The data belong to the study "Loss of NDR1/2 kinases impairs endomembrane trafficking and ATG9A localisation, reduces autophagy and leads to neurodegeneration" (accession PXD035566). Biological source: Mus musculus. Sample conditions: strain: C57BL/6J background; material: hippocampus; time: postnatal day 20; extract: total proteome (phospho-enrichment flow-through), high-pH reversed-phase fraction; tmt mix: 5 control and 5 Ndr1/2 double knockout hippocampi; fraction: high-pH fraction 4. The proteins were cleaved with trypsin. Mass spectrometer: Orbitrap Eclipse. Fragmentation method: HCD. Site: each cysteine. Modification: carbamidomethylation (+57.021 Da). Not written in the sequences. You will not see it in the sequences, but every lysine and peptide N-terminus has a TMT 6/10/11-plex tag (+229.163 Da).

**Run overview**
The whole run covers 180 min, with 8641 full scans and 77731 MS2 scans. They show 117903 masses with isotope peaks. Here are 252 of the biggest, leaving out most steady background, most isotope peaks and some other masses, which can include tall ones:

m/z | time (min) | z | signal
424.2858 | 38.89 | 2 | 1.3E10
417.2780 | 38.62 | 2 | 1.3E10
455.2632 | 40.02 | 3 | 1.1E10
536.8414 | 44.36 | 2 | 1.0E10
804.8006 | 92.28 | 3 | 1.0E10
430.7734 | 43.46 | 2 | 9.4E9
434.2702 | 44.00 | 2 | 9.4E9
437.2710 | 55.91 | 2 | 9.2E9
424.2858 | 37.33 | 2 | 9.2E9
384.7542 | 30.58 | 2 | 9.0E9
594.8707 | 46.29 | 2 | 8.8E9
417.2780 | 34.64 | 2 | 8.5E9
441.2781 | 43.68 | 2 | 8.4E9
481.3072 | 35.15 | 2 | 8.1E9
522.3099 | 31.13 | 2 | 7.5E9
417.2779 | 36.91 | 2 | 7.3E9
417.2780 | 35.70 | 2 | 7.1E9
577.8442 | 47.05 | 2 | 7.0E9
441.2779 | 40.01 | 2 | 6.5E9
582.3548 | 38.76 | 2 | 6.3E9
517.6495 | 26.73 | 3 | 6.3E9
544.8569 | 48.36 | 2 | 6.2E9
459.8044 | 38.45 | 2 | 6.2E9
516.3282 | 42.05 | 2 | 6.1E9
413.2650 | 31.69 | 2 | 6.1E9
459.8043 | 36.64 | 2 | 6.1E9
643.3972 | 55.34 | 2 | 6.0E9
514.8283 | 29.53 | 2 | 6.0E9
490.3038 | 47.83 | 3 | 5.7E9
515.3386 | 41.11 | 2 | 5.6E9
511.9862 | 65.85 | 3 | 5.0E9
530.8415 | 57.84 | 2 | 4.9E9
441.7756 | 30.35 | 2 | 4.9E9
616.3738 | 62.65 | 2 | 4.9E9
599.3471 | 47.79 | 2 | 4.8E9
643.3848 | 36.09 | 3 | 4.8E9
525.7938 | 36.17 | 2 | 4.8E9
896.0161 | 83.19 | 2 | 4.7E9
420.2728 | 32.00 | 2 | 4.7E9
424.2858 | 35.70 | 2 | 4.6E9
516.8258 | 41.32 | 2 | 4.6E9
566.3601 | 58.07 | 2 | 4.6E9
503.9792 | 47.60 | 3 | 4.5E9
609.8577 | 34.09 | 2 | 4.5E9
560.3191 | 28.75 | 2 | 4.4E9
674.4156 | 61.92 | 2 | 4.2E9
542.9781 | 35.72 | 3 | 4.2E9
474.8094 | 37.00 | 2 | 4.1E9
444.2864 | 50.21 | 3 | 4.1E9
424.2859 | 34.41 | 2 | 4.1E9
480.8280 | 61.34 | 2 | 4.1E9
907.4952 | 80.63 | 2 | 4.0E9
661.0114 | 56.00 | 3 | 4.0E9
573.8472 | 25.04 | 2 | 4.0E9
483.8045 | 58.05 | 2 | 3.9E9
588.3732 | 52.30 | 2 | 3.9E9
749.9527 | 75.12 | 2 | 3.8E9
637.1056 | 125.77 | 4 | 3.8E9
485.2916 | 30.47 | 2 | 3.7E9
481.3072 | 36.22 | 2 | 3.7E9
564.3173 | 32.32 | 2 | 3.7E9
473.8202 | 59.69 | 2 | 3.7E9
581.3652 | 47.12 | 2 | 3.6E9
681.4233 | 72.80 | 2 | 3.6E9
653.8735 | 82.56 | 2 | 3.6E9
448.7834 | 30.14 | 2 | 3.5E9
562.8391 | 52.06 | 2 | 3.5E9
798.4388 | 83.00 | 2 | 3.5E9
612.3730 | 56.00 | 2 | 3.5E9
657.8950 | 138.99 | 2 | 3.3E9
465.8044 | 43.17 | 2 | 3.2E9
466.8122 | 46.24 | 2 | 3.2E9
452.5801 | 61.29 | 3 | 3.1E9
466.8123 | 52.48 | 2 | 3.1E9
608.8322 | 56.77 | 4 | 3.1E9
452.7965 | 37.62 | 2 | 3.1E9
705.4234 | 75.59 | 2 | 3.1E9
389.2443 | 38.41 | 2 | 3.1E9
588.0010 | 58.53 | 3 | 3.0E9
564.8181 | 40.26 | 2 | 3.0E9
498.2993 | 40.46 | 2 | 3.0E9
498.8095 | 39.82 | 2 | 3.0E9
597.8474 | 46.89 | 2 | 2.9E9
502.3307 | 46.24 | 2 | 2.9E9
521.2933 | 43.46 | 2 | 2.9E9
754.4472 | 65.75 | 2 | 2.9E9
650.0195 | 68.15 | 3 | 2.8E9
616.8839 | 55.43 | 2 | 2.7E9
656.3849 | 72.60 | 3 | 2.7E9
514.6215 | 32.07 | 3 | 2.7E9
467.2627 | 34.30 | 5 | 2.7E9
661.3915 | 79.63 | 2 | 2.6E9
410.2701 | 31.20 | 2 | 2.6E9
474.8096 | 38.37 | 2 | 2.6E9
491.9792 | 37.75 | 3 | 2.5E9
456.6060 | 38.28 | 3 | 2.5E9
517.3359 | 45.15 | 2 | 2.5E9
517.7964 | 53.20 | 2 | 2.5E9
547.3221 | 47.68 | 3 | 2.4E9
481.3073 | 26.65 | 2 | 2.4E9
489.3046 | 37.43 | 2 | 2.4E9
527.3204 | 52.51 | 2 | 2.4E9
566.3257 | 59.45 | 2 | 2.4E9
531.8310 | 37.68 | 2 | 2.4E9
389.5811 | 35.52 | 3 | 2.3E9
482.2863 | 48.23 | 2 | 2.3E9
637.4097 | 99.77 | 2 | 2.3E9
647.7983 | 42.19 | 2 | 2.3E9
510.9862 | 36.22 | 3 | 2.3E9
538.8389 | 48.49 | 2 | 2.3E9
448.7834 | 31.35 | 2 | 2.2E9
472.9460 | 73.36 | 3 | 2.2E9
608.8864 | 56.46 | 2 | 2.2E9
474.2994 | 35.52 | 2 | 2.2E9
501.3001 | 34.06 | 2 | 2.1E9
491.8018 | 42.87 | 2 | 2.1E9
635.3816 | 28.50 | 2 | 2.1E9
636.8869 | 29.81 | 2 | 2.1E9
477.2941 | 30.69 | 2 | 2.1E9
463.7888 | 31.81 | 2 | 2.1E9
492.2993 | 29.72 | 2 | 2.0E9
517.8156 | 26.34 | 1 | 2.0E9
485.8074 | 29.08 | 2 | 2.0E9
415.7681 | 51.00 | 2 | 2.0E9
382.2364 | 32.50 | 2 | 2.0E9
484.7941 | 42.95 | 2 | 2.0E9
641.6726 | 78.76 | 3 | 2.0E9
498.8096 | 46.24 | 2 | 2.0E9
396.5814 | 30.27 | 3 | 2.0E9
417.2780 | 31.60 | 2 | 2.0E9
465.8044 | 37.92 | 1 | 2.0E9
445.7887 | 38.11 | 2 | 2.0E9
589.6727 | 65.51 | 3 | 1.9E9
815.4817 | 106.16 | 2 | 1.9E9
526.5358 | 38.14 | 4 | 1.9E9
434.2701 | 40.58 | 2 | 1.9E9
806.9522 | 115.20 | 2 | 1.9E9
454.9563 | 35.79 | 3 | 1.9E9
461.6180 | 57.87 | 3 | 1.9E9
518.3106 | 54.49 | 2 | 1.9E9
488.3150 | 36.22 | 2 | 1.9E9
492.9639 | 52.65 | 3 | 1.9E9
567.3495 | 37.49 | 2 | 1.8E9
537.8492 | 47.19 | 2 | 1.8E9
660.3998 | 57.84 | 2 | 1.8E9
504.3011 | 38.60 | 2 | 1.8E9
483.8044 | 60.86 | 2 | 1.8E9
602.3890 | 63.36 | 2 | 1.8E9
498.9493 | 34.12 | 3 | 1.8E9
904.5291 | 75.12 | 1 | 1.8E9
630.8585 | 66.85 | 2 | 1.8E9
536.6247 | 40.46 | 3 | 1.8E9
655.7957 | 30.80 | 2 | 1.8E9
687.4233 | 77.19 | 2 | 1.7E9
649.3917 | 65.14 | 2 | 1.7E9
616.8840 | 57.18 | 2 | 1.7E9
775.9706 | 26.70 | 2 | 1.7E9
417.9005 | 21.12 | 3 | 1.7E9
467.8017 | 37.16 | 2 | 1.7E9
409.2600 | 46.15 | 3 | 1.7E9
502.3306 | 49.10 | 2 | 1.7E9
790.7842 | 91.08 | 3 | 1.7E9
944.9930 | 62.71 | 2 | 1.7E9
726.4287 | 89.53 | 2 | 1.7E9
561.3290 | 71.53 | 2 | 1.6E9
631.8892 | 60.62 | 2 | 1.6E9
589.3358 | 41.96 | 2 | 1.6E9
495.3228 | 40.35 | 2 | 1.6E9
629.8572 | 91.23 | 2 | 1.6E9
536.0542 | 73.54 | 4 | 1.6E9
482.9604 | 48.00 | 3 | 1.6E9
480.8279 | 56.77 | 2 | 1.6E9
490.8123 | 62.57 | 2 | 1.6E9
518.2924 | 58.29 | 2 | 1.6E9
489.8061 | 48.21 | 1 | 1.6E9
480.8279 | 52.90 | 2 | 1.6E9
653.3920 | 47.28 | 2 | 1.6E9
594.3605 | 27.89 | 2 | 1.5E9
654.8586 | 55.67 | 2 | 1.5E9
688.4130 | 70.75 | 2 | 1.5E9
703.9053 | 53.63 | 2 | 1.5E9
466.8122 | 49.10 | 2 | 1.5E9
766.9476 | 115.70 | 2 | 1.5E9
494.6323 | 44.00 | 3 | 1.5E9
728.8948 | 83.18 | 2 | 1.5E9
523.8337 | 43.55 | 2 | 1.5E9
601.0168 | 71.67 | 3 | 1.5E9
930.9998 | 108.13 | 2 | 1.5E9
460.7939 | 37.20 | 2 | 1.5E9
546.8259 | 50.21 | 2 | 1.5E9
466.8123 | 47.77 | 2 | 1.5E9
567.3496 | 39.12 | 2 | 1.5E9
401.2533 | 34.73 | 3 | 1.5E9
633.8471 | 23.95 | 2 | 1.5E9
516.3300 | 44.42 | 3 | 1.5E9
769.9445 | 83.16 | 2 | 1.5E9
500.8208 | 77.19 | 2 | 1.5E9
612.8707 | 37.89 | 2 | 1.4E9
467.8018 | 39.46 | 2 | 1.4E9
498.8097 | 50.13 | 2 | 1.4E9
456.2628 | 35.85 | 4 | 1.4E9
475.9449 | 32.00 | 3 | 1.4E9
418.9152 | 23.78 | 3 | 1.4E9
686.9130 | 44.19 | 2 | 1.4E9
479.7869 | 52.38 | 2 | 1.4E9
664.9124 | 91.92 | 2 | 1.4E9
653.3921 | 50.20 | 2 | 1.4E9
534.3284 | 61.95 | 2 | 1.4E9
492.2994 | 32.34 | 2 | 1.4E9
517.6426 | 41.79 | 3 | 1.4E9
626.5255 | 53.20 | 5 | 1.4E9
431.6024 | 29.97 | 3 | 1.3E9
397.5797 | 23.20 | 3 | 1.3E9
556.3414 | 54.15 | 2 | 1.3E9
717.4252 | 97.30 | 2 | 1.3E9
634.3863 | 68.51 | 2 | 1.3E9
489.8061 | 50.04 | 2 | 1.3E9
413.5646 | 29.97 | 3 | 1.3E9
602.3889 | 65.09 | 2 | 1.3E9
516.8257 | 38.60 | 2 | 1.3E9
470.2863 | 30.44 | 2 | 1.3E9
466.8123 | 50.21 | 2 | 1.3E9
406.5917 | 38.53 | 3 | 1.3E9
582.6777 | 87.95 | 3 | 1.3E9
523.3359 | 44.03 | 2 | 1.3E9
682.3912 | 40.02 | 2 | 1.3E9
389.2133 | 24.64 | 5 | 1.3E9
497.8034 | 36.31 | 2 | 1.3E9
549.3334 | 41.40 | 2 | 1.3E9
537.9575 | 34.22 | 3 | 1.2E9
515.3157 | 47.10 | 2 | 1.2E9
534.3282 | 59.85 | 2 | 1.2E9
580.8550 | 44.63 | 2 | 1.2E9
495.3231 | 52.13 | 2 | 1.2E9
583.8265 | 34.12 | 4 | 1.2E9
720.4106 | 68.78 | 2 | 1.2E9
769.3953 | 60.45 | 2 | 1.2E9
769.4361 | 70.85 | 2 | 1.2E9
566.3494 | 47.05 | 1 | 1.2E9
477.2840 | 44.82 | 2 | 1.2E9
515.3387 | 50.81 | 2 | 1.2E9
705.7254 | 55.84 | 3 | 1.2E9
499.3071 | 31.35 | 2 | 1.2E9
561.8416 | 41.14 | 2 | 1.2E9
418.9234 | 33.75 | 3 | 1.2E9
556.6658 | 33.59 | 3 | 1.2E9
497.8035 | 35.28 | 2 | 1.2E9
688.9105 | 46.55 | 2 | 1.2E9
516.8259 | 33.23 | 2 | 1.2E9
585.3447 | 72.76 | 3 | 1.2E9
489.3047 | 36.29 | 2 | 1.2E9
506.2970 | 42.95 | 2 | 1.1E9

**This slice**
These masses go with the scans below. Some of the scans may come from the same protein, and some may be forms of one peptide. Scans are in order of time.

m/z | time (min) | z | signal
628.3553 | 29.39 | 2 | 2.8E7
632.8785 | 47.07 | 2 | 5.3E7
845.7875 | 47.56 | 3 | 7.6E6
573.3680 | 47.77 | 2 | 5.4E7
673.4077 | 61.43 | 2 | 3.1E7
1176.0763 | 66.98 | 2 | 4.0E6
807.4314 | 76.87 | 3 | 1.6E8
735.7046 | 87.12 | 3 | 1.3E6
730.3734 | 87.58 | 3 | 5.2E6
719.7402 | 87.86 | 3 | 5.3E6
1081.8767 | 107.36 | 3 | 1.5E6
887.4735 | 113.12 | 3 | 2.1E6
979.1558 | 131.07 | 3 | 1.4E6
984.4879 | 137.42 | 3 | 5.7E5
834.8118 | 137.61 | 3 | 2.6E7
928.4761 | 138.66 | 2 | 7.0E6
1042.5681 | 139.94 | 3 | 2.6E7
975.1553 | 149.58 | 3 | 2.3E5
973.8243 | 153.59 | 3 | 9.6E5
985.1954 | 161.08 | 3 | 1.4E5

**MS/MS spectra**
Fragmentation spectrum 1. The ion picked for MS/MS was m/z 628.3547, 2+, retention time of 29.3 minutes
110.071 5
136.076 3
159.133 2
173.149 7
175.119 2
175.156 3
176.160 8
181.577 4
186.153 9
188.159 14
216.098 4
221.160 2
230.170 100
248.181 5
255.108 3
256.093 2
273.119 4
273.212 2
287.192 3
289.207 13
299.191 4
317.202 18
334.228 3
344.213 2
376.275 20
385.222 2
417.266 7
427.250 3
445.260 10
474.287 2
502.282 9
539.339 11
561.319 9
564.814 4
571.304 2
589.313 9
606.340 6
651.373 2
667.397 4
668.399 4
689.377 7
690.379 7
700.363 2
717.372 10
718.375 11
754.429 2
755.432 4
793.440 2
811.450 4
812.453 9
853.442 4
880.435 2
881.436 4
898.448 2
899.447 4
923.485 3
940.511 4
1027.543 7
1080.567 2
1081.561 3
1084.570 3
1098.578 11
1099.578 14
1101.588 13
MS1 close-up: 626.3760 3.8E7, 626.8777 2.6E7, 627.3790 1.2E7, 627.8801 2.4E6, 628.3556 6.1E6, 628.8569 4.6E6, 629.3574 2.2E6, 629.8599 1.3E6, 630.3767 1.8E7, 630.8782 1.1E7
Call: SQGSYQK
Confidence in the match: leaning, 70%
Runners-up: SQGSQYK (doubtful, 25%)
Protein: SH3 domain-binding protein 1 (Sh3bp1, A2A5V2), if the peptide is right
Fragment annotation under the best match:
376.28,y1
667.40,y3
754.43,y4
811.45,y5
317.20,b1
445.26,b2
502.28,b3
589.31,b4
880.44,b6
793.44,y5-H2O
427.25,b2-H2O
571.30,b4-H2O
289.21,a1
417.27,a2
474.29,a3
561.32,a4
255.11,QGS-H2O internal
273.12,QGS internal
136.08,Y immonium
230.17,intact tag

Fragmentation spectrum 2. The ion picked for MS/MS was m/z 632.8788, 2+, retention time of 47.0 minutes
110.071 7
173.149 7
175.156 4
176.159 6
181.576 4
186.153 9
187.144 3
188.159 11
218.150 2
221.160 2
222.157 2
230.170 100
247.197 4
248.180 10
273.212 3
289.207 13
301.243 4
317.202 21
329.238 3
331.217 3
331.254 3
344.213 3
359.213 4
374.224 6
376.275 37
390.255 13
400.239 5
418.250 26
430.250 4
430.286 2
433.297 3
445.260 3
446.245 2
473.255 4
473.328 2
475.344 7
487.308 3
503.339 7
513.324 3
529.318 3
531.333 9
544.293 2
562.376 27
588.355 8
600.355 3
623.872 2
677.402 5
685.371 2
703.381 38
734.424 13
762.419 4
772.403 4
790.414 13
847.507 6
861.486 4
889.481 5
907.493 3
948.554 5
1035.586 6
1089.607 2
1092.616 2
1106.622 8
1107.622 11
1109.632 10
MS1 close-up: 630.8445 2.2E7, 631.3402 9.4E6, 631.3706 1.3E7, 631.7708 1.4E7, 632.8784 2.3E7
Call: STLGDSVK
Confidence in the match: confident, 99%
Protein: BTB/POZ domain-containing protein 8 (Btbd8, D3YUB6)
Fragment annotation:
376.28,y1
475.34,y2
562.38,y3
677.40,y4
734.42,y5
847.51,y6
948.55,y7
317.20,b1
418.25,b2
531.33,b3
588.36,b4
703.38,b5
790.41,b6
889.48,b7
400.24,b2-H2O
513.32,b3-H2O
685.37,b5-H2O
772.40,b6-H2O
289.21,a1
390.26,a2
503.34,a3
762.42,a6
861.49,a7
623.87,prec-H2O^2
230.17,intact tag

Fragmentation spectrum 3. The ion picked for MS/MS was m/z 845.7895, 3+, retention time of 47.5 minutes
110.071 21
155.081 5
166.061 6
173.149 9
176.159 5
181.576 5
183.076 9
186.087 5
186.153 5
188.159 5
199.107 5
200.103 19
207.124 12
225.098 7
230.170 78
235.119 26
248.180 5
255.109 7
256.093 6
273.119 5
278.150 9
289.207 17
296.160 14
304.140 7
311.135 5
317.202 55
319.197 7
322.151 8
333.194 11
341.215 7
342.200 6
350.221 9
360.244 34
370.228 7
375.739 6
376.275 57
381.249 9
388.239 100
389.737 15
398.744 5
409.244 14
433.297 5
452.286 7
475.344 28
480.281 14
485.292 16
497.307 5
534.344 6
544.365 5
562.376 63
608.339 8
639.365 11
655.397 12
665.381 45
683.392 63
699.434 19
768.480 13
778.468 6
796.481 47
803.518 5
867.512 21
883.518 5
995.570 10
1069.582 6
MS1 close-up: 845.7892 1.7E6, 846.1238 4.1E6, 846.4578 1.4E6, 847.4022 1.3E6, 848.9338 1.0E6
Call: SAPPTLAQAQGSQGESPHSVK
Confidence in the match: confident, 99%
Protein: BTB/POZ domain-containing protein 8 (Btbd8, D3YUB6)
Fragment annotation:
376.28,y1
475.34,y2
562.38,y3
699.43,y4
350.22,y4^2
398.74,y5^2
883.52,y6
1069.58,y8
317.20,b1
388.24,b2
485.29,b3
683.39,b5
796.48,b6
867.51,b7
995.57,b8
544.37,y3-H2O
341.22,y4-H2O^2
370.23,b2-H2O
665.38,b5-H2O
778.47,b6-H2O
289.21,a1
360.24,a2
655.40,a5
768.48,a6
186.09,QG internal
199.11,PT internal
200.10,AQ internal
207.12,PH-CO internal
225.10,HS internal
235.12,PH internal
255.11,QGS-H2O internal
273.12,QGS internal
278.15,PPT-H2O internal
296.16,PPT internal
304.14,SPH-H2O internal
322.15,SPH internal
409.24,PPTL internal
480.28,PPTLA internal
608.34,PPTLAQ internal
110.07,H immonium
230.17,intact tag

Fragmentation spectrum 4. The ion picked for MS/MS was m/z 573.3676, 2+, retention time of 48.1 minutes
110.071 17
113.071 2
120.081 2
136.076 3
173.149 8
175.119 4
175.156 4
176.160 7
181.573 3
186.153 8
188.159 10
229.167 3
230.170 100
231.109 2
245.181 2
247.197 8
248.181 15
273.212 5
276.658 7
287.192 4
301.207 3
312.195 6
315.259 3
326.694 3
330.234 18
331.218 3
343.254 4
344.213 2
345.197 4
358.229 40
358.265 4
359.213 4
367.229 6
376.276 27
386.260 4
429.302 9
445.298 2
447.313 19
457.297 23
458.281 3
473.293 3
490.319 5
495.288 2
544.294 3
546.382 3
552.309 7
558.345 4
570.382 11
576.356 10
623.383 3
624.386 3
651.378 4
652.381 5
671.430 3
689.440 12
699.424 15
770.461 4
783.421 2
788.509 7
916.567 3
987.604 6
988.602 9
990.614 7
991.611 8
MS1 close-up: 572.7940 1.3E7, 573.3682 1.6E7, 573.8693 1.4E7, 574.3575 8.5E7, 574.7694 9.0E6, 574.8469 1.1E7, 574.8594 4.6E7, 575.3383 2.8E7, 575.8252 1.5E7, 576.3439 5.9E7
Call: GLAVEAK
Confidence in the match: doubtful, 15%
Runners-up: GALVEAK (doubtful, 10%)
Protein: Elongation factor Tu, mitochondrial (Tufm, Q8BFR5), if the peptide is right
Fragment annotation under the best match:
376.28,y1
447.31,y2
576.36,y3
287.19,b1
570.38,b4
699.42,b5
770.46,b6
358.27,y1-H2O
429.30,y2-H2O
558.35,y3-H2O
671.43,a5
230.17,intact tag

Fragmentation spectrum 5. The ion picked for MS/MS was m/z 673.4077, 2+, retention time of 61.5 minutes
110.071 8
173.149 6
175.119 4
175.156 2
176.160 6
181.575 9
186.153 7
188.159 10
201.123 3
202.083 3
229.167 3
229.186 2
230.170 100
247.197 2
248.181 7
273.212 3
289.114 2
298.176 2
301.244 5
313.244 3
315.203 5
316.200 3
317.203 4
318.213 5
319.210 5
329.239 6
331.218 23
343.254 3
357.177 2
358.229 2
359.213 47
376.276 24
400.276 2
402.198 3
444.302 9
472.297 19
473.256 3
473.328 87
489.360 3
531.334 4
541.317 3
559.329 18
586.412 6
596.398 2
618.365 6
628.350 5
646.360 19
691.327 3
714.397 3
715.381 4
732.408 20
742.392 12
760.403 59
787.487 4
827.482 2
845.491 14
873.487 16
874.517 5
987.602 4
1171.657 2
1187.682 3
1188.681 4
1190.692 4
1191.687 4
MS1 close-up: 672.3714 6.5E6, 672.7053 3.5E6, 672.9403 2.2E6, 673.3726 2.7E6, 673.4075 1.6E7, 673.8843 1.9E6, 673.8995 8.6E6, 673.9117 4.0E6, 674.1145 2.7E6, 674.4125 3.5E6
Call: ELSSNIPK
Confidence in the match: fairly confident, 90%
Runners-up: EISSNLPK (doubtful, 5%)
Protein: BTB/POZ domain-containing protein 8 (Btbd8, D3YUB6)
Fragment annotation under the best match:
376.28,y1
473.33,y2
586.41,y3
787.49,y5
874.52,y6
987.60,y7
359.21,b1
472.30,b2
559.33,b3
646.36,b4
760.40,b5
873.49,b6
541.32,b3-H2O
628.35,b4-H2O
742.39,b5-H2O
331.22,a1
444.30,a2
531.33,a3
618.37,a4
732.41,a5
845.49,a6
201.12,LS internal
202.08,SN internal
289.11,SSN internal
402.20,LSSN internal
230.17,intact tag

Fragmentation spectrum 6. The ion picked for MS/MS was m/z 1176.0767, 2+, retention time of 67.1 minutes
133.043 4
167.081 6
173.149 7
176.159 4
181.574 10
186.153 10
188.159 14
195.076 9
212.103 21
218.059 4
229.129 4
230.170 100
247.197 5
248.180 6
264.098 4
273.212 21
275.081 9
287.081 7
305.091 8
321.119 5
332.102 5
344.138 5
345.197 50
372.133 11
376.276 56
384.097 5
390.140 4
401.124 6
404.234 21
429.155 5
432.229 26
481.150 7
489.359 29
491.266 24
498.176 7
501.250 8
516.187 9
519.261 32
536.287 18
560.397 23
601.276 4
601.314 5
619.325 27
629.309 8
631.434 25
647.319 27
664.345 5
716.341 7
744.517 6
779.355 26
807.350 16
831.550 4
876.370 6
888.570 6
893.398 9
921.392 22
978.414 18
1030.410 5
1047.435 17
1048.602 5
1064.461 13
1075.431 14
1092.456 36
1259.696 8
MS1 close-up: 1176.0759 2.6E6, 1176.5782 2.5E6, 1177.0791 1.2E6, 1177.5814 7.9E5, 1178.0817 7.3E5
Call: DSSQCNGNPNCGSIAALK
Confidence in the match: confident, 99%
Protein: BTB/POZ domain-containing protein 8 (Btbd8, D3YUB6)
Fragment annotation:
376.28,y1
489.36,y2
560.40,y3
631.43,y4
744.52,y5
831.55,y6
888.57,y7
1048.60,y8
1259.70,y10
345.20,b1
432.23,b2
519.26,b3
647.32,b4
807.35,b5
921.39,b6
978.41,b7
1092.46,b8
501.25,b3-H2O
629.31,b4-H2O
1075.43,b8-NH3
404.23,a2
491.27,a3
619.33,a4
779.36,a5
893.40,a6
1064.46,a8
212.10,NP internal
218.06,CG internal
275.08,CN internal
287.08,CGS-H2O internal
305.09,CGS internal
332.10,CNG internal
372.13,PNC internal
429.16,PNCG internal
516.19,PNCGS internal
133.04,C(cam) immonium
230.17,intact tag

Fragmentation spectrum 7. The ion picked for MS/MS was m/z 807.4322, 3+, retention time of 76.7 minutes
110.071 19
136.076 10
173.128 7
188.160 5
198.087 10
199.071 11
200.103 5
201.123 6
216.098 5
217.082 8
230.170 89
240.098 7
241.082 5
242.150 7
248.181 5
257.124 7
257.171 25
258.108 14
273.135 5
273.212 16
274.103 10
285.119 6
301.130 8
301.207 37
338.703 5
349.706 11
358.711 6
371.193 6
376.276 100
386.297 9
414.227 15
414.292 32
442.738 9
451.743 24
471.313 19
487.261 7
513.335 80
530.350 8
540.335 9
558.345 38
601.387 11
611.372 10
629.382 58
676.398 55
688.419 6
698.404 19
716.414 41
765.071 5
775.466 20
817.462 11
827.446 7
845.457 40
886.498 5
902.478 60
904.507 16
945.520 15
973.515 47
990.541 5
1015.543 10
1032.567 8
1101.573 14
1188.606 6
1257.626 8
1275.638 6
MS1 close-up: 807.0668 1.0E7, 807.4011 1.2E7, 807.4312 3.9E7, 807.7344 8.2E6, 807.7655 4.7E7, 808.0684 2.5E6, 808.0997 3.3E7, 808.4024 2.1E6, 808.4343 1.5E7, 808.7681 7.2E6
Call: AIGSASEGAQSSLQEVYHK
Confidence in the match: confident, 99%
Protein: Proteasome subunit alpha type-5 (Psma5, Q9Z2U1)
Fragment annotation:
376.28,y1
513.34,y2
257.17,y2^2
676.40,y3
338.70,y3^2
775.47,y4
904.51,y5
1032.57,y6
301.21,b1
414.29,b2
471.31,b3
558.35,b4
629.38,b5
716.41,b6
845.46,b7
902.48,b8
973.52,b9
1101.57,b10
1188.61,b11
1275.64,b12
886.50,y5-H2O
1015.54,y6-NH3
540.34,b4-H2O
611.37,b5-H2O
698.40,b6-H2O
827.45,b7-H2O
1257.63,b12-H2O
273.21,a1
386.30,a2
530.35,a4
601.39,a5
688.42,a6
817.46,a7
945.52,a9
173.13,SL-CO internal
198.09,QS-H2O internal
199.07,SE-H2O internal
200.10,AQ internal
201.12,SL internal
216.10,QS internal
217.08,SE internal
240.10,QE-H2O internal
242.15,LQ internal
257.12,GAQ internal
258.11,QE internal
273.14,YH-CO internal
274.10,SEG internal
301.13,YH internal
371.19,LQE internal
110.07,H immonium
136.08,Y immonium
230.17,intact tag

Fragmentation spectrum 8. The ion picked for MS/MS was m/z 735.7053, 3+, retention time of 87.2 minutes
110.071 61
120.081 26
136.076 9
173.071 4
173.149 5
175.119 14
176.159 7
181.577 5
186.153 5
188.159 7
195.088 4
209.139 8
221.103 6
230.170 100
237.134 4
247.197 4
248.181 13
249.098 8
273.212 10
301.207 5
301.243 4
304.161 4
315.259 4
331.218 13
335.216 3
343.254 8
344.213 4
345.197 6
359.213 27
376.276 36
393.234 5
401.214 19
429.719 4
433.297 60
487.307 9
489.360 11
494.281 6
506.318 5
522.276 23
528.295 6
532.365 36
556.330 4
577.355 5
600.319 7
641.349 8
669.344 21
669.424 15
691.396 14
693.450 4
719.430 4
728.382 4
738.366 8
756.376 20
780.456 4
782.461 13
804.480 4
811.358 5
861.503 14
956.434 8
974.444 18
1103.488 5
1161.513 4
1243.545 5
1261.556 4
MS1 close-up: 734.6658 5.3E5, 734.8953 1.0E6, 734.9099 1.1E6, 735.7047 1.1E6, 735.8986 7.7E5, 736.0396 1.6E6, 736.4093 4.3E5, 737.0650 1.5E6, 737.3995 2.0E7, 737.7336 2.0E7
Call: EYFSW[+31.9898]EGTFQHVGK
Confidence in the match: fairly confident, 90%
Protein: Elongation factor 1-gamma (Eef1g, Q9D8N0)
Fragment annotation:
376.28,y1
433.30,y2
532.37,y3
669.42,y4
335.22,y4^2
359.21,b1
522.28,b2
669.34,b3
756.38,b4
974.44,b5
1103.49,b6
1261.56,b8
780.46,y5-NH3
738.37,b4-H2O
956.43,b5-H2O
1243.55,b8-H2O
331.22,a1
494.28,a2
641.35,a3
728.38,a4
209.14,HV-CO internal
237.13,HV internal
110.07,H immonium
120.08,F immonium
136.08,Y immonium
230.17,intact tag

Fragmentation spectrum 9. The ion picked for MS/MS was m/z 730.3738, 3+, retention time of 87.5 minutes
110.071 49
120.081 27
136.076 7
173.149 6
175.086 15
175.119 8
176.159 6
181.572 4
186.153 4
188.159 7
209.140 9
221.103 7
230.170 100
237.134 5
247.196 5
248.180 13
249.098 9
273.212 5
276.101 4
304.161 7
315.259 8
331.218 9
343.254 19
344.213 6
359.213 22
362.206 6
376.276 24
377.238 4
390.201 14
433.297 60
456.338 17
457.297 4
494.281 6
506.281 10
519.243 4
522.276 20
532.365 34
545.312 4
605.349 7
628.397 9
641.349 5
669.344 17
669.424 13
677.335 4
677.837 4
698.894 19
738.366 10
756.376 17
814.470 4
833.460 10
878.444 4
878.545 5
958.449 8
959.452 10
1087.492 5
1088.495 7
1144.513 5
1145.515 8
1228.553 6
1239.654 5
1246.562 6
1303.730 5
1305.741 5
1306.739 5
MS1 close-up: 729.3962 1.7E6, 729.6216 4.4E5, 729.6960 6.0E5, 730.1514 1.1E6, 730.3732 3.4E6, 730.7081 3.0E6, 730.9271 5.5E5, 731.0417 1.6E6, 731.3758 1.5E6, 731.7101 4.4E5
Relative to scan 8, this peptide measures about 15.99 Da lighter. Recurring here: that scan's b1, b2, b3, b4, y1, y2, y3 and y4. Moved by the same mass: scan 8's b5 to 958.45, b6 to 1087.49.
Call: EYFSW[+15.9949]EGTFQHVGK
Confidence in the match: fairly confident, 90%
Protein: Elongation factor 1-gamma (Eef1g, Q9D8N0)
Fragment annotation:
376.28,y1
433.30,y2
532.37,y3
669.42,y4
359.21,b1
522.28,b2
669.34,b3
756.38,b4
958.45,b5
1087.49,b6
1144.51,b7
738.37,b4-H2O
331.22,a1
494.28,a2
641.35,a3
209.14,HV-CO internal
237.13,HV internal
110.07,H immonium
120.08,F immonium
136.08,Y immonium
230.17,intact tag
959.45,b5 isotope

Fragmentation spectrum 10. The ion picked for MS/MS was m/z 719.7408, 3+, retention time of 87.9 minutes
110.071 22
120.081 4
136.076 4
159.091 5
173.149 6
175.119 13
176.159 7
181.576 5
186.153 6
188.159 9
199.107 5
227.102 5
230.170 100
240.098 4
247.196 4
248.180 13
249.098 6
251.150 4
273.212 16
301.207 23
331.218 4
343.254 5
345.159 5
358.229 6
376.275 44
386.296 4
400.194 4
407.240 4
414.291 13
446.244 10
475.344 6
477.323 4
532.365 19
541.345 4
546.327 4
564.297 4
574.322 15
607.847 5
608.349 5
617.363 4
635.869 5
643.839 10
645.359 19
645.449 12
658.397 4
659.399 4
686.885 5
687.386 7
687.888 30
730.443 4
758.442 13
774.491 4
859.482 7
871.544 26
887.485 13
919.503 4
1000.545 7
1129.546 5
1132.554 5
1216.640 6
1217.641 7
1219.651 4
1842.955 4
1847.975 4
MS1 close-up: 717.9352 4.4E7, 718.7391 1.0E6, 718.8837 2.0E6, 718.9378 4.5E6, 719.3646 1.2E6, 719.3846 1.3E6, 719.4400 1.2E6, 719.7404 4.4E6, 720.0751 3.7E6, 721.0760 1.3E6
Call: ALCALEQRDPELGVK
Confidence in the match: confident, 99%
Protein: Elongation factor Tu, mitochondrial (Tufm, Q8BFR5)
Fragment annotation:
376.28,y1
475.34,y2
532.37,y3
645.45,y4
774.49,y5
871.54,y6
635.87,y9^2
301.21,b1
414.29,b2
574.32,b3
645.36,b4
758.44,b5
887.49,b6
643.84,b9^2
273.21,a1
386.30,a2
546.33,a3
617.36,a4
730.44,a5
345.16,LCA internal
400.19,QRD internal
230.17,intact tag

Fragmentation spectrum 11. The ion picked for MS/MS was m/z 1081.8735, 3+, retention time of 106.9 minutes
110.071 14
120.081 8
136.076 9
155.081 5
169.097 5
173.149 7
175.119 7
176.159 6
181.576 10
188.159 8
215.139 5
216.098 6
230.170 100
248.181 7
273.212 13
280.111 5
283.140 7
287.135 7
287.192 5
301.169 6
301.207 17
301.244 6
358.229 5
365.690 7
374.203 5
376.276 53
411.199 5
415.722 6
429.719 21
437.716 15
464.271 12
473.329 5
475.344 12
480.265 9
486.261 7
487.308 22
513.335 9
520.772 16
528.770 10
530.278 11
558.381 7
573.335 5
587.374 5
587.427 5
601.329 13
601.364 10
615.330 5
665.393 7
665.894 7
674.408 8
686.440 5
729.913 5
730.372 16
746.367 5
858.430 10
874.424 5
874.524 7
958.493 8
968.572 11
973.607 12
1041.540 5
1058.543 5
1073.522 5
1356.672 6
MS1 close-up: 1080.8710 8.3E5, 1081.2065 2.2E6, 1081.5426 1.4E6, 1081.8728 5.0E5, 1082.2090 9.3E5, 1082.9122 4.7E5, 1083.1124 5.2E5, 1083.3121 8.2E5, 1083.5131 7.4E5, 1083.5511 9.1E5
Call: not identified

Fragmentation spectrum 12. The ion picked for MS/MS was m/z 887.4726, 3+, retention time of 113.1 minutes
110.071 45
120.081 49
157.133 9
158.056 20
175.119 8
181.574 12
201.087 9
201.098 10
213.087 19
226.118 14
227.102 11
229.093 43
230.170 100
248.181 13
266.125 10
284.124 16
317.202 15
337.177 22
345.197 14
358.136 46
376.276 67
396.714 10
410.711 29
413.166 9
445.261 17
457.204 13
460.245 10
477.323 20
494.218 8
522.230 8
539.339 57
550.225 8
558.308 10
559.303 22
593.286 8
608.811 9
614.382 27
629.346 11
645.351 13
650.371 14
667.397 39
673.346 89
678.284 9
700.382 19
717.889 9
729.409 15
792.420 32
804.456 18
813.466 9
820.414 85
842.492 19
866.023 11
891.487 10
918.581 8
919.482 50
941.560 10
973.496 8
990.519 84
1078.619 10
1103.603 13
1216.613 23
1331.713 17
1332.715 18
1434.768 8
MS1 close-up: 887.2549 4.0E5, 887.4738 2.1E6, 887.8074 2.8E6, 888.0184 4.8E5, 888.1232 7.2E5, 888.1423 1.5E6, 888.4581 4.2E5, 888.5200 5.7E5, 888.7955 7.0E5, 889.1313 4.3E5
Call: SQNNFVAILDLPEGEHQYK
Confidence in the match: confident, 99%
Protein: 5'-AMP-activated protein kinase subunit beta-1 (Prkab1, Q9R078)
Fragment annotation:
376.28,y1
539.34,y2
667.40,y3
804.46,y4
1216.61,y8
608.81,y8^2
317.20,b1
445.26,b2
559.30,b3
673.35,b4
820.41,b5
919.48,b6
990.52,b7
1103.60,b8
1331.71,b10
650.37,y3-NH3
973.50,b7-NH3
645.35,a4
792.42,a5
891.49,a6
201.10,NN-CO internal
227.10,PE internal
229.09,NN internal
266.13,HQ internal
284.12,PEG internal
413.17,PEGE internal
550.23,PEGEH internal
678.28,PEGEHQ internal
110.07,H immonium
120.08,F immonium
230.17,intact tag
1332.72,b10 isotope

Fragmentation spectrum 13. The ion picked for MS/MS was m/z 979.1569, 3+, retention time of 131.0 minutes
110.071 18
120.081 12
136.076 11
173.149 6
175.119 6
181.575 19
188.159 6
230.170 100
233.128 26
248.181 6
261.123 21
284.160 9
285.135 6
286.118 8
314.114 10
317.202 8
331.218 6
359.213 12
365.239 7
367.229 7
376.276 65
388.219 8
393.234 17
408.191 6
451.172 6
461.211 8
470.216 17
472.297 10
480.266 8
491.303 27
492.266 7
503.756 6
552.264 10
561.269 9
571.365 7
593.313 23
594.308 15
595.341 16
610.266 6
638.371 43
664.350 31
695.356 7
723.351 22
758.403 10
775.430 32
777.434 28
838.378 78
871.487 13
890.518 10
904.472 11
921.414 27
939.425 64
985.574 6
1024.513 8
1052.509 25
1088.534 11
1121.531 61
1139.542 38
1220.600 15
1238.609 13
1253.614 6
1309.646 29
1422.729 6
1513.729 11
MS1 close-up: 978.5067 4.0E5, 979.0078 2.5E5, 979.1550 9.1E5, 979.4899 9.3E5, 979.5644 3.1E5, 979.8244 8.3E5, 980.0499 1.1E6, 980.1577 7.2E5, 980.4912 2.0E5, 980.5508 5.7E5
Call: YSNEDTLSVALPYFW[+15.9949]EHFDK
Confidence in the match: leaning, 75%
Protein: Elongation factor 1-gamma (Eef1g, Q9D8N0), if the peptide is right
Fragment annotation:
376.28,y1
491.30,y2
638.37,y3
775.43,y4
388.22,y4^2
904.47,y5
1253.61,y7
1513.73,y9
393.23,b1
480.27,b2
594.31,b3
723.35,b4
838.38,b5
939.43,b6
1052.51,b7
1139.54,b8
1238.61,b9
1309.65,b10
1422.73,b11
758.40,y4-NH3
1088.53,y6-H2O
921.41,b6-H2O
1121.53,b8-H2O
1220.60,b9-H2O
365.24,a1
695.36,a4
1024.51,a7
233.13,PY-CO internal
261.12,PY internal
285.14,HF internal
408.19,PYF internal
610.27,PYFW[+15.9949] internal
110.07,H immonium
120.08,F immonium
136.08,Y immonium
230.17,intact tag

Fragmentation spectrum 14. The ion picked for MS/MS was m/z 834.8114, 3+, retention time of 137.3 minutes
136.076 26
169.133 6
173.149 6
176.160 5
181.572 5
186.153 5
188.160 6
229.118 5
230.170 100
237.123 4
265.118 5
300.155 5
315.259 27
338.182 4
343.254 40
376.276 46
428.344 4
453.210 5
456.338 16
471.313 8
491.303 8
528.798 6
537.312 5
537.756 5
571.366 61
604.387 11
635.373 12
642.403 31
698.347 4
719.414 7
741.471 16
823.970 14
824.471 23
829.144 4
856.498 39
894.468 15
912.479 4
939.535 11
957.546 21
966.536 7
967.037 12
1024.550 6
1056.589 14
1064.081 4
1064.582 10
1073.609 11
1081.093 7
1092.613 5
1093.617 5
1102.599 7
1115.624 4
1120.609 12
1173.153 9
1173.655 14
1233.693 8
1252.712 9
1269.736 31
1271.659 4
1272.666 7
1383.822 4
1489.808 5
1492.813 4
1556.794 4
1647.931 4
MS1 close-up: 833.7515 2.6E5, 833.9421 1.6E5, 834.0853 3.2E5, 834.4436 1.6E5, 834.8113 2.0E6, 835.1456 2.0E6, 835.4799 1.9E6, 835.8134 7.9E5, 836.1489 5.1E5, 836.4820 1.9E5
Call: LLDAVDTYIPVPTRDLDK
Confidence in the match: confident, 99%
Protein: Elongation factor Tu, mitochondrial (Tufm, Q8BFR5)
Fragment annotation:
376.28,y1
491.30,y2
604.39,y3
719.41,y4
1073.61,y7
537.31,y7^2
1269.74,y9
635.37,y9^2
823.97,y12^2
966.54,y15^2
343.25,b1
456.34,b2
571.37,b3
642.40,b4
741.47,b5
856.50,b6
957.55,b7
1120.61,b8
1233.69,b9
1064.08,b17^2
1056.59,y7-NH3
528.80,y7-NH3^2
1252.71,y9-NH3
939.54,b7-H2O
1102.60,b8-H2O
315.26,a1
428.34,a2
1092.61,a8
829.14,prec-NH3^3
229.12,LD internal
237.12,TY-CO internal
265.12,TY internal
300.16,LDA internal
698.35,PTRDLD internal
136.08,Y immonium
230.17,intact tag
824.47,y12^2 isotope
967.04,y15^2 isotope
1093.62,a8 isotope

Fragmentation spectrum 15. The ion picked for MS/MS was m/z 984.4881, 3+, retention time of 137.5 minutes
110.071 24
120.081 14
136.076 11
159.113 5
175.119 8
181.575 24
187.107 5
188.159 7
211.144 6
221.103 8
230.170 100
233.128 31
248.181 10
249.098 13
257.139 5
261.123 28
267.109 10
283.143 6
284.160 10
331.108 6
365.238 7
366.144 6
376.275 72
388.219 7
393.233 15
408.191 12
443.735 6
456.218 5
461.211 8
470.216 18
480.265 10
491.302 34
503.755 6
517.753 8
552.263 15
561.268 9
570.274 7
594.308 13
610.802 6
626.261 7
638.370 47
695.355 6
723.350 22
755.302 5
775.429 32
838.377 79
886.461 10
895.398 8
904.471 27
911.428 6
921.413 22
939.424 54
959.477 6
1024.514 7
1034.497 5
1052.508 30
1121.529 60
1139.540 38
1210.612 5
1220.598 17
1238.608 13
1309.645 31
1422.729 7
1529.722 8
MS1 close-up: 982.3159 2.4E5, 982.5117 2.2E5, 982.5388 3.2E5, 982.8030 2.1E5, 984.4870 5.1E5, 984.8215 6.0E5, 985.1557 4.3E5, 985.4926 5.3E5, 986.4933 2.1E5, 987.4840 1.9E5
Call: YSNEDTLSVALPYFW[+31.9898]EHFDK
Confidence in the match: fairly confident, 85%
Protein: Elongation factor 1-gamma (Eef1g, Q9D8N0)
Fragment annotation:
376.28,y1
491.30,y2
638.37,y3
775.43,y4
388.22,y4^2
904.47,y5
1529.72,y9
393.23,b1
480.27,b2
594.31,b3
723.35,b4
838.38,b5
939.42,b6
1052.51,b7
1139.54,b8
1238.61,b9
1309.65,b10
1422.73,b11
886.46,y5-H2O
443.74,y5-H2O^2
921.41,b6-H2O
1034.50,b7-H2O
1121.53,b8-H2O
1220.60,b9-H2O
365.24,a1
695.36,a4
911.43,a6
1024.51,a7
1210.61,a9
159.11,SV-CO internal
187.11,SV internal
211.14,LP internal
233.13,PY-CO internal
249.10,EH-H2O internal
261.12,PY internal
267.11,EH internal
366.14,FW[+31.9898] internal
408.19,PYF internal
626.26,PYFW[+31.9898] internal
755.30,PYFW[+31.9898]E internal
110.07,H immonium
120.08,F immonium
136.08,Y immonium
230.17,intact tag

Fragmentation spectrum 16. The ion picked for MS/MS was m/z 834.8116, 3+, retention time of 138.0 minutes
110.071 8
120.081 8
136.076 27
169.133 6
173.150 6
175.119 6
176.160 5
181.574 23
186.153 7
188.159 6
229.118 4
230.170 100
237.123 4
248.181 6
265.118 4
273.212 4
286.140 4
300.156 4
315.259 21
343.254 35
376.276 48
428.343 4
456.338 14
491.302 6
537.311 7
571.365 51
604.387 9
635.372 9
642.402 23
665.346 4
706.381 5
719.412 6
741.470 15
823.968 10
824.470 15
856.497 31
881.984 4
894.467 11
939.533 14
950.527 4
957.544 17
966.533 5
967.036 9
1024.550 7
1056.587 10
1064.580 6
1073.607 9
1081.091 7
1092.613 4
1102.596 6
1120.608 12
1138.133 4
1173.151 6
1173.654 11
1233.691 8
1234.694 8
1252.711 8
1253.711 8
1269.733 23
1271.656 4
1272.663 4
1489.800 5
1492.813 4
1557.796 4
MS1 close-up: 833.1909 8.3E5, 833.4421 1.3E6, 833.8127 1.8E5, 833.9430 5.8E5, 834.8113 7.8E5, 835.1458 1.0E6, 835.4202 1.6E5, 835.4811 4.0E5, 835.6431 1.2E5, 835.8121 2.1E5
Same precursor as scan 14. Shared peaks include that scan's y3, y4, y7, y7^2, y9, y9^2, y12^2 and y15^2.
Call: LLDAVDTYIPVPTRDLDK
Confidence in the match: confident, 99%
Protein: Elongation factor Tu, mitochondrial (Tufm, Q8BFR5)
Fragment annotation:
376.28,y1
491.30,y2
604.39,y3
719.41,y4
1073.61,y7
537.31,y7^2
1269.73,y9
635.37,y9^2
823.97,y12^2
966.53,y15^2
343.25,b1
456.34,b2
571.37,b3
642.40,b4
741.47,b5
856.50,b6
957.54,b7
1120.61,b8
1233.69,b9
1056.59,y7-NH3
1252.71,y9-NH3
939.53,b7-H2O
1102.60,b8-H2O
315.26,a1
428.34,a2
1092.61,a8
229.12,LD internal
237.12,TY-CO internal
265.12,TY internal
286.14,DAV internal
300.16,LDA internal
136.08,Y immonium
230.17,intact tag
824.47,y12^2 isotope
967.04,y15^2 isotope
1234.69,b9 isotope
1253.71,y9-NH3 isotope

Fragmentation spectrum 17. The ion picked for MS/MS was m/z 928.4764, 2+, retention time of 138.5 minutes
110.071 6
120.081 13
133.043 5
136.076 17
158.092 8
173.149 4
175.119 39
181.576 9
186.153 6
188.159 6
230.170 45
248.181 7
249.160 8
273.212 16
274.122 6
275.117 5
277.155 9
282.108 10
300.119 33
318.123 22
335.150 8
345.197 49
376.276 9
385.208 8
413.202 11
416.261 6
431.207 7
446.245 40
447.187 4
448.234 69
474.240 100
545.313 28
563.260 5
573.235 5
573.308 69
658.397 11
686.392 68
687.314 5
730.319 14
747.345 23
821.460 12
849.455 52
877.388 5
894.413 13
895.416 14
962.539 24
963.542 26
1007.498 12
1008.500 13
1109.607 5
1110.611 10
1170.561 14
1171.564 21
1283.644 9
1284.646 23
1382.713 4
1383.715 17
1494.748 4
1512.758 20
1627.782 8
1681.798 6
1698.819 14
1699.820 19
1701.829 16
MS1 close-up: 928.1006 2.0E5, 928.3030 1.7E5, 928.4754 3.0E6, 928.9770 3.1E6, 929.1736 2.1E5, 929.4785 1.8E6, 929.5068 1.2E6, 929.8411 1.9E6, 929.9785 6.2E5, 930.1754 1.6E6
Call: DEVLYLFPSDLCR
Confidence in the match: confident, 99%
Protein: Lysosome membrane protein 2 (Scarb2, O35114)
Fragment annotation:
175.12,y1
335.15,y2
448.23,y3
563.26,y4
747.35,y6
894.41,y7
1007.50,y8
1170.56,y9
1283.64,y10
1382.71,y11
345.20,b1
474.24,b2
573.31,b3
686.39,b4
849.46,b5
962.54,b6
1109.61,b7
158.09,y1-NH3
318.12,y2-NH3
431.21,y3-NH3
730.32,y6-NH3
877.39,y7-NH3
446.25,a2
545.31,a3
658.40,a4
821.46,a5
249.16,LY-CO internal
274.12,LC internal
277.16,LY internal
282.11,PSD-H2O internal
300.12,PSD internal
413.20,PSDL internal
447.19,FPSD internal
573.24,PSDLC internal
120.08,F immonium
133.04,C(cam) immonium
136.08,Y immonium
230.17,intact tag
895.42,y7 isotope
963.54,b6 isotope
1008.50,y8 isotope

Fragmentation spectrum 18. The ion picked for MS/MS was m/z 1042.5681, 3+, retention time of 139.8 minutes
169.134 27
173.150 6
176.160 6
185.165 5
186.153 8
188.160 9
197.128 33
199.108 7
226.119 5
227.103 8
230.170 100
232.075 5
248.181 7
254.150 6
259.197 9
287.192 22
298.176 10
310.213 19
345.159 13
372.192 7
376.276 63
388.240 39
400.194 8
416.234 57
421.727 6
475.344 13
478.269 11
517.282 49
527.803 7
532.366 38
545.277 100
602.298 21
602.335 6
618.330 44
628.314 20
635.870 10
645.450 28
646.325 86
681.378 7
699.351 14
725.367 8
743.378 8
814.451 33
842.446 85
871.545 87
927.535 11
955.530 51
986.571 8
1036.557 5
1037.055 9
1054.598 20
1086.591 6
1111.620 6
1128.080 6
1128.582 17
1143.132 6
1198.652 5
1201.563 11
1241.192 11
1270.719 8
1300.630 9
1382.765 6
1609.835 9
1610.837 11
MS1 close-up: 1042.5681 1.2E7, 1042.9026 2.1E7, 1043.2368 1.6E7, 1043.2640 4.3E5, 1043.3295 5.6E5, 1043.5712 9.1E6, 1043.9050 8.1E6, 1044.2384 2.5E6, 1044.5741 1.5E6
Against scan 10, this peptide measures about 968.48 Da heavier. The peaks in common include scan 10's y1, y2, y3, y4, y6 and y9^2. Shifted by that mass, divided by the ion's charge: that scan's b2 to 1382.77 (b12 here), b9^2 to 1128.08 (b19^2 here).
Call: GEETPVIVGSALCALEQRDPELGVK
Confidence in the match: confident, 99%
Protein: Elongation factor Tu, mitochondrial (Tufm, Q8BFR5)
Fragment annotation:
376.28,y1
475.34,y2
532.37,y3
645.45,y4
871.55,y6
986.57,y7
635.87,y9^2
1036.56,y17^2
287.19,b1
416.23,b2
545.28,b3
646.33,b4
743.38,b5
842.45,b6
955.53,b7
1054.60,b8
1111.62,b9
1198.65,b10
1382.77,b12
1128.08,b19^2
628.31,b4-H2O
725.37,b5-H2O
259.20,a1
388.24,a2
517.28,a3
618.33,a4
814.45,a6
927.54,a7
169.13,PV-CO internal
197.13,PV internal
199.11,TP internal
227.10,PE internal
232.08,CA internal
298.18,TPV internal
310.21,PVI internal
345.16,ALC internal
400.19,QRD internal
230.17,intact tag
1037.06,y17^2 isotope

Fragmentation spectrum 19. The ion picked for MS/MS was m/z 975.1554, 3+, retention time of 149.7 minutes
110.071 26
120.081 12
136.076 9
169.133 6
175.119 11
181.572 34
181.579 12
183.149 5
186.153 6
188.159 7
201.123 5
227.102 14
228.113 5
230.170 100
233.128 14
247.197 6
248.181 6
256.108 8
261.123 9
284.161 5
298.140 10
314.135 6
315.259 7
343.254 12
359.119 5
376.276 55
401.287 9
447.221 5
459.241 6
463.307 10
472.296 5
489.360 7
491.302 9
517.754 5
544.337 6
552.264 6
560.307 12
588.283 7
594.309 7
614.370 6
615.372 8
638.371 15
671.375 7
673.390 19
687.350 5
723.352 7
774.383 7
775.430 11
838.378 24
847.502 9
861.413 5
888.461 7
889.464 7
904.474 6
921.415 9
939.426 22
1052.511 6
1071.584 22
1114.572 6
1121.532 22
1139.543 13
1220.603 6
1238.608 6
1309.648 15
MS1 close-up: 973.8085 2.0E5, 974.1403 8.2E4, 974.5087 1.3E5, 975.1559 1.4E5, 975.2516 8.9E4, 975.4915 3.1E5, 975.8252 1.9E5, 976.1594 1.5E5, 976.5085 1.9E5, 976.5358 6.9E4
Compared with scan 15, this peptide measures about 28.00 Da lighter. Shared peaks include scan 15's b8, b9, b10, y1, y2, y3, y4 and y5.
Call: YSNEDTLSVALPYFW[+3.9949]EHFDK
Confidence in the match: fairly confident, 85%
Protein: Elongation factor 1-gamma (Eef1g, Q9D8N0)
Fragment annotation:
376.28,y1
491.30,y2
638.37,y3
775.43,y4
904.47,y5
594.31,b3
723.35,b4
838.38,b5
939.43,b6
1052.51,b7
1139.54,b8
1238.61,b9
1309.65,b10
921.42,b6-H2O
1121.53,b8-H2O
1220.60,b9-H2O
359.12,NED internal
110.07,H immonium
120.08,F immonium
136.08,Y immonium
230.17,intact tag

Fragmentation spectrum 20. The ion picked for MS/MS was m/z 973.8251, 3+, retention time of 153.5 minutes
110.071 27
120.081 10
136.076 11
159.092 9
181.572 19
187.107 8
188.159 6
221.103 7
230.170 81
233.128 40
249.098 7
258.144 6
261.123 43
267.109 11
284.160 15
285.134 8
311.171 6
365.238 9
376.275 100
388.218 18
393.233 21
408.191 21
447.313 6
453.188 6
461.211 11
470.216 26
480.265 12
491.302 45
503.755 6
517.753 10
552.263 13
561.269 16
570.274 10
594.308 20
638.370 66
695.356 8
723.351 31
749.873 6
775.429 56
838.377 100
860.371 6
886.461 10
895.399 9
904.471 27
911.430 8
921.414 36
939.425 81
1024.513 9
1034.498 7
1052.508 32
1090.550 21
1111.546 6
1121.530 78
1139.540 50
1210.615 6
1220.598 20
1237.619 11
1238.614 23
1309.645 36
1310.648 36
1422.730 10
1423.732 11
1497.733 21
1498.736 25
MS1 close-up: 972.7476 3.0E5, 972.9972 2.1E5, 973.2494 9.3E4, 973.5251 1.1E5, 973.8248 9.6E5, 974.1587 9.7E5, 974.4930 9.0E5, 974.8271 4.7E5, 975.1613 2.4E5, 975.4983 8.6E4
Compared with scan 19, this peptide measures about 3.99 Da lighter. The peaks in common include scan 19's b8, b9, b10, y1, y2, y3, y4 and y5.
Call: YSNEDTLSVALPYFWEHFDK
Confidence in the match: confident, 99%
Protein: Elongation factor 1-gamma (Eef1g, Q9D8N0)
Fragment annotation:
376.28,y1
491.30,y2
638.37,y3
775.43,y4
388.22,y4^2
904.47,y5
1090.55,y6
1237.62,y7
1497.73,y9
1220.60,y18^2
393.23,b1
480.27,b2
594.31,b3
723.35,b4
838.38,b5
939.43,b6
1052.51,b7
1139.54,b8
1238.61,b9
1309.65,b10
1422.73,b11
886.46,y5-H2O
921.41,b6-H2O
1034.50,b7-H2O
1121.53,b8-H2O
365.24,a1
695.36,a4
911.43,a6
1024.51,a7
1111.55,a8
1210.62,a9
187.11,SV internal
233.13,PY-CO internal
249.10,EH-H2O internal
258.14,SVA internal
261.12,PY internal
267.11,EH internal
285.13,HF internal
408.19,PYF internal
453.19,WEH internal
860.37,PYFWEH internal
110.07,H immonium
120.08,F immonium
136.08,Y immonium
159.09,W immonium
230.17,intact tag
1310.65,b10 isotope
1423.73,b11 isotope
1498.74,y9 isotope

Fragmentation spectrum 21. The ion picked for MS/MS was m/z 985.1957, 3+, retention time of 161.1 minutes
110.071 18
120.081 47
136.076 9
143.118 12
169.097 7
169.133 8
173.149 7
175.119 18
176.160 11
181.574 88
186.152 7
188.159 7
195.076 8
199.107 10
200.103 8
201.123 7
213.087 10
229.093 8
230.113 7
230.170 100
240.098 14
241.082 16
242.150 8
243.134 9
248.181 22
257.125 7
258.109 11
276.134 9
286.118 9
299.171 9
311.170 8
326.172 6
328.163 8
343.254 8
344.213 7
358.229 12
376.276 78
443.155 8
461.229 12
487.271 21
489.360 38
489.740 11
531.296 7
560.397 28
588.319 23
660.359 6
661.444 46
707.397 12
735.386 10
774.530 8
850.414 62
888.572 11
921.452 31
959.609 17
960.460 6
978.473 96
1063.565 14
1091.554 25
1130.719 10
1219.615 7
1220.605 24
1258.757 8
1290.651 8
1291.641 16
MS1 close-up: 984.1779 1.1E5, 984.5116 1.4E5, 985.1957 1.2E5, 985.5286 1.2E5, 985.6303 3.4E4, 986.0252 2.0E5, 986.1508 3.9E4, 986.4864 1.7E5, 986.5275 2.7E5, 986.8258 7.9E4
Call: not identified

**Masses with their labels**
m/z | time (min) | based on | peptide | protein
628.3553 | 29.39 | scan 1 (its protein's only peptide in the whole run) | SQGSYQK (uncertain) | Sh3bp1, if the peptide is right (rests on one peptide)
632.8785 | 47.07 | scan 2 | STLGDSVK | Btbd8
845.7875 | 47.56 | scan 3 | SAPPTLAQAQGSQGESPHSVK | Btbd8
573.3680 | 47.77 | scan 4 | GLAVEAK (only a guess) | Tufm, if the peptide is right
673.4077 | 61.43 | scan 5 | ELSSNIPK | Btbd8
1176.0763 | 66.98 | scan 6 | DSSQCNGNPNCGSIAALK | Btbd8
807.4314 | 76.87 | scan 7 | AIGSASEGAQSSLQEVYHK | Psma5
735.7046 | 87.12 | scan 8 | EYFSW[+31.9898]EGTFQHVGK | Eef1g
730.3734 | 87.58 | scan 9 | EYFSW[+15.9949]EGTFQHVGK | Eef1g
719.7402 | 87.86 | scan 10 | ALCALEQRDPELGVK | Tufm
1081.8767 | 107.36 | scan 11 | unassigned | -
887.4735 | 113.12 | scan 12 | SQNNFVAILDLPEGEHQYK | Prkab1
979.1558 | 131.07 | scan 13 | YSNEDTLSVALPYFW[+15.9949]EHFDK (uncertain) | Eef1g, if the peptide is right
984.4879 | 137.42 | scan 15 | YSNEDTLSVALPYFW[+31.9898]EHFDK | Eef1g
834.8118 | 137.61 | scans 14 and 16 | LLDAVDTYIPVPTRDLDK | Tufm
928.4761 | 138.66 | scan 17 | DEVLYLFPSDLCR | Scarb2
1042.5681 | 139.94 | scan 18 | GEETPVIVGSALCALEQRDPELGVK | Tufm
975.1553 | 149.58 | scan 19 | YSNEDTLSVALPYFW[+3.9949]EHFDK | Eef1g
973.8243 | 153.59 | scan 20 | YSNEDTLSVALPYFWEHFDK | Eef1g
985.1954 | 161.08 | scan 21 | unassigned | -

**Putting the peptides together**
- Scans 2, 3, 5 and 6: 4 peptides of BTB/POZ domain-containing protein 8 (Btbd8, D3YUB6). These scans cover residues 837-857, 1011-1018, 1038-1055 and 1550-1557 of its 1751 residues.
- Scans 8, 9, 15, 19 and 20: 2 peptides of Elongation factor 1-gamma (Eef1g, Q9D8N0). These scans cover residues 297-316 and 415-428 of its 437 residues. Scan 13 may belong here too.
- Scans 10, 14, 16 and 18: 3 peptides of Elongation factor Tu, mitochondrial (Tufm, Q8BFR5). These scans cover residues 210-234 and 239-256 of its 452 residues. Scan 4 may belong here too.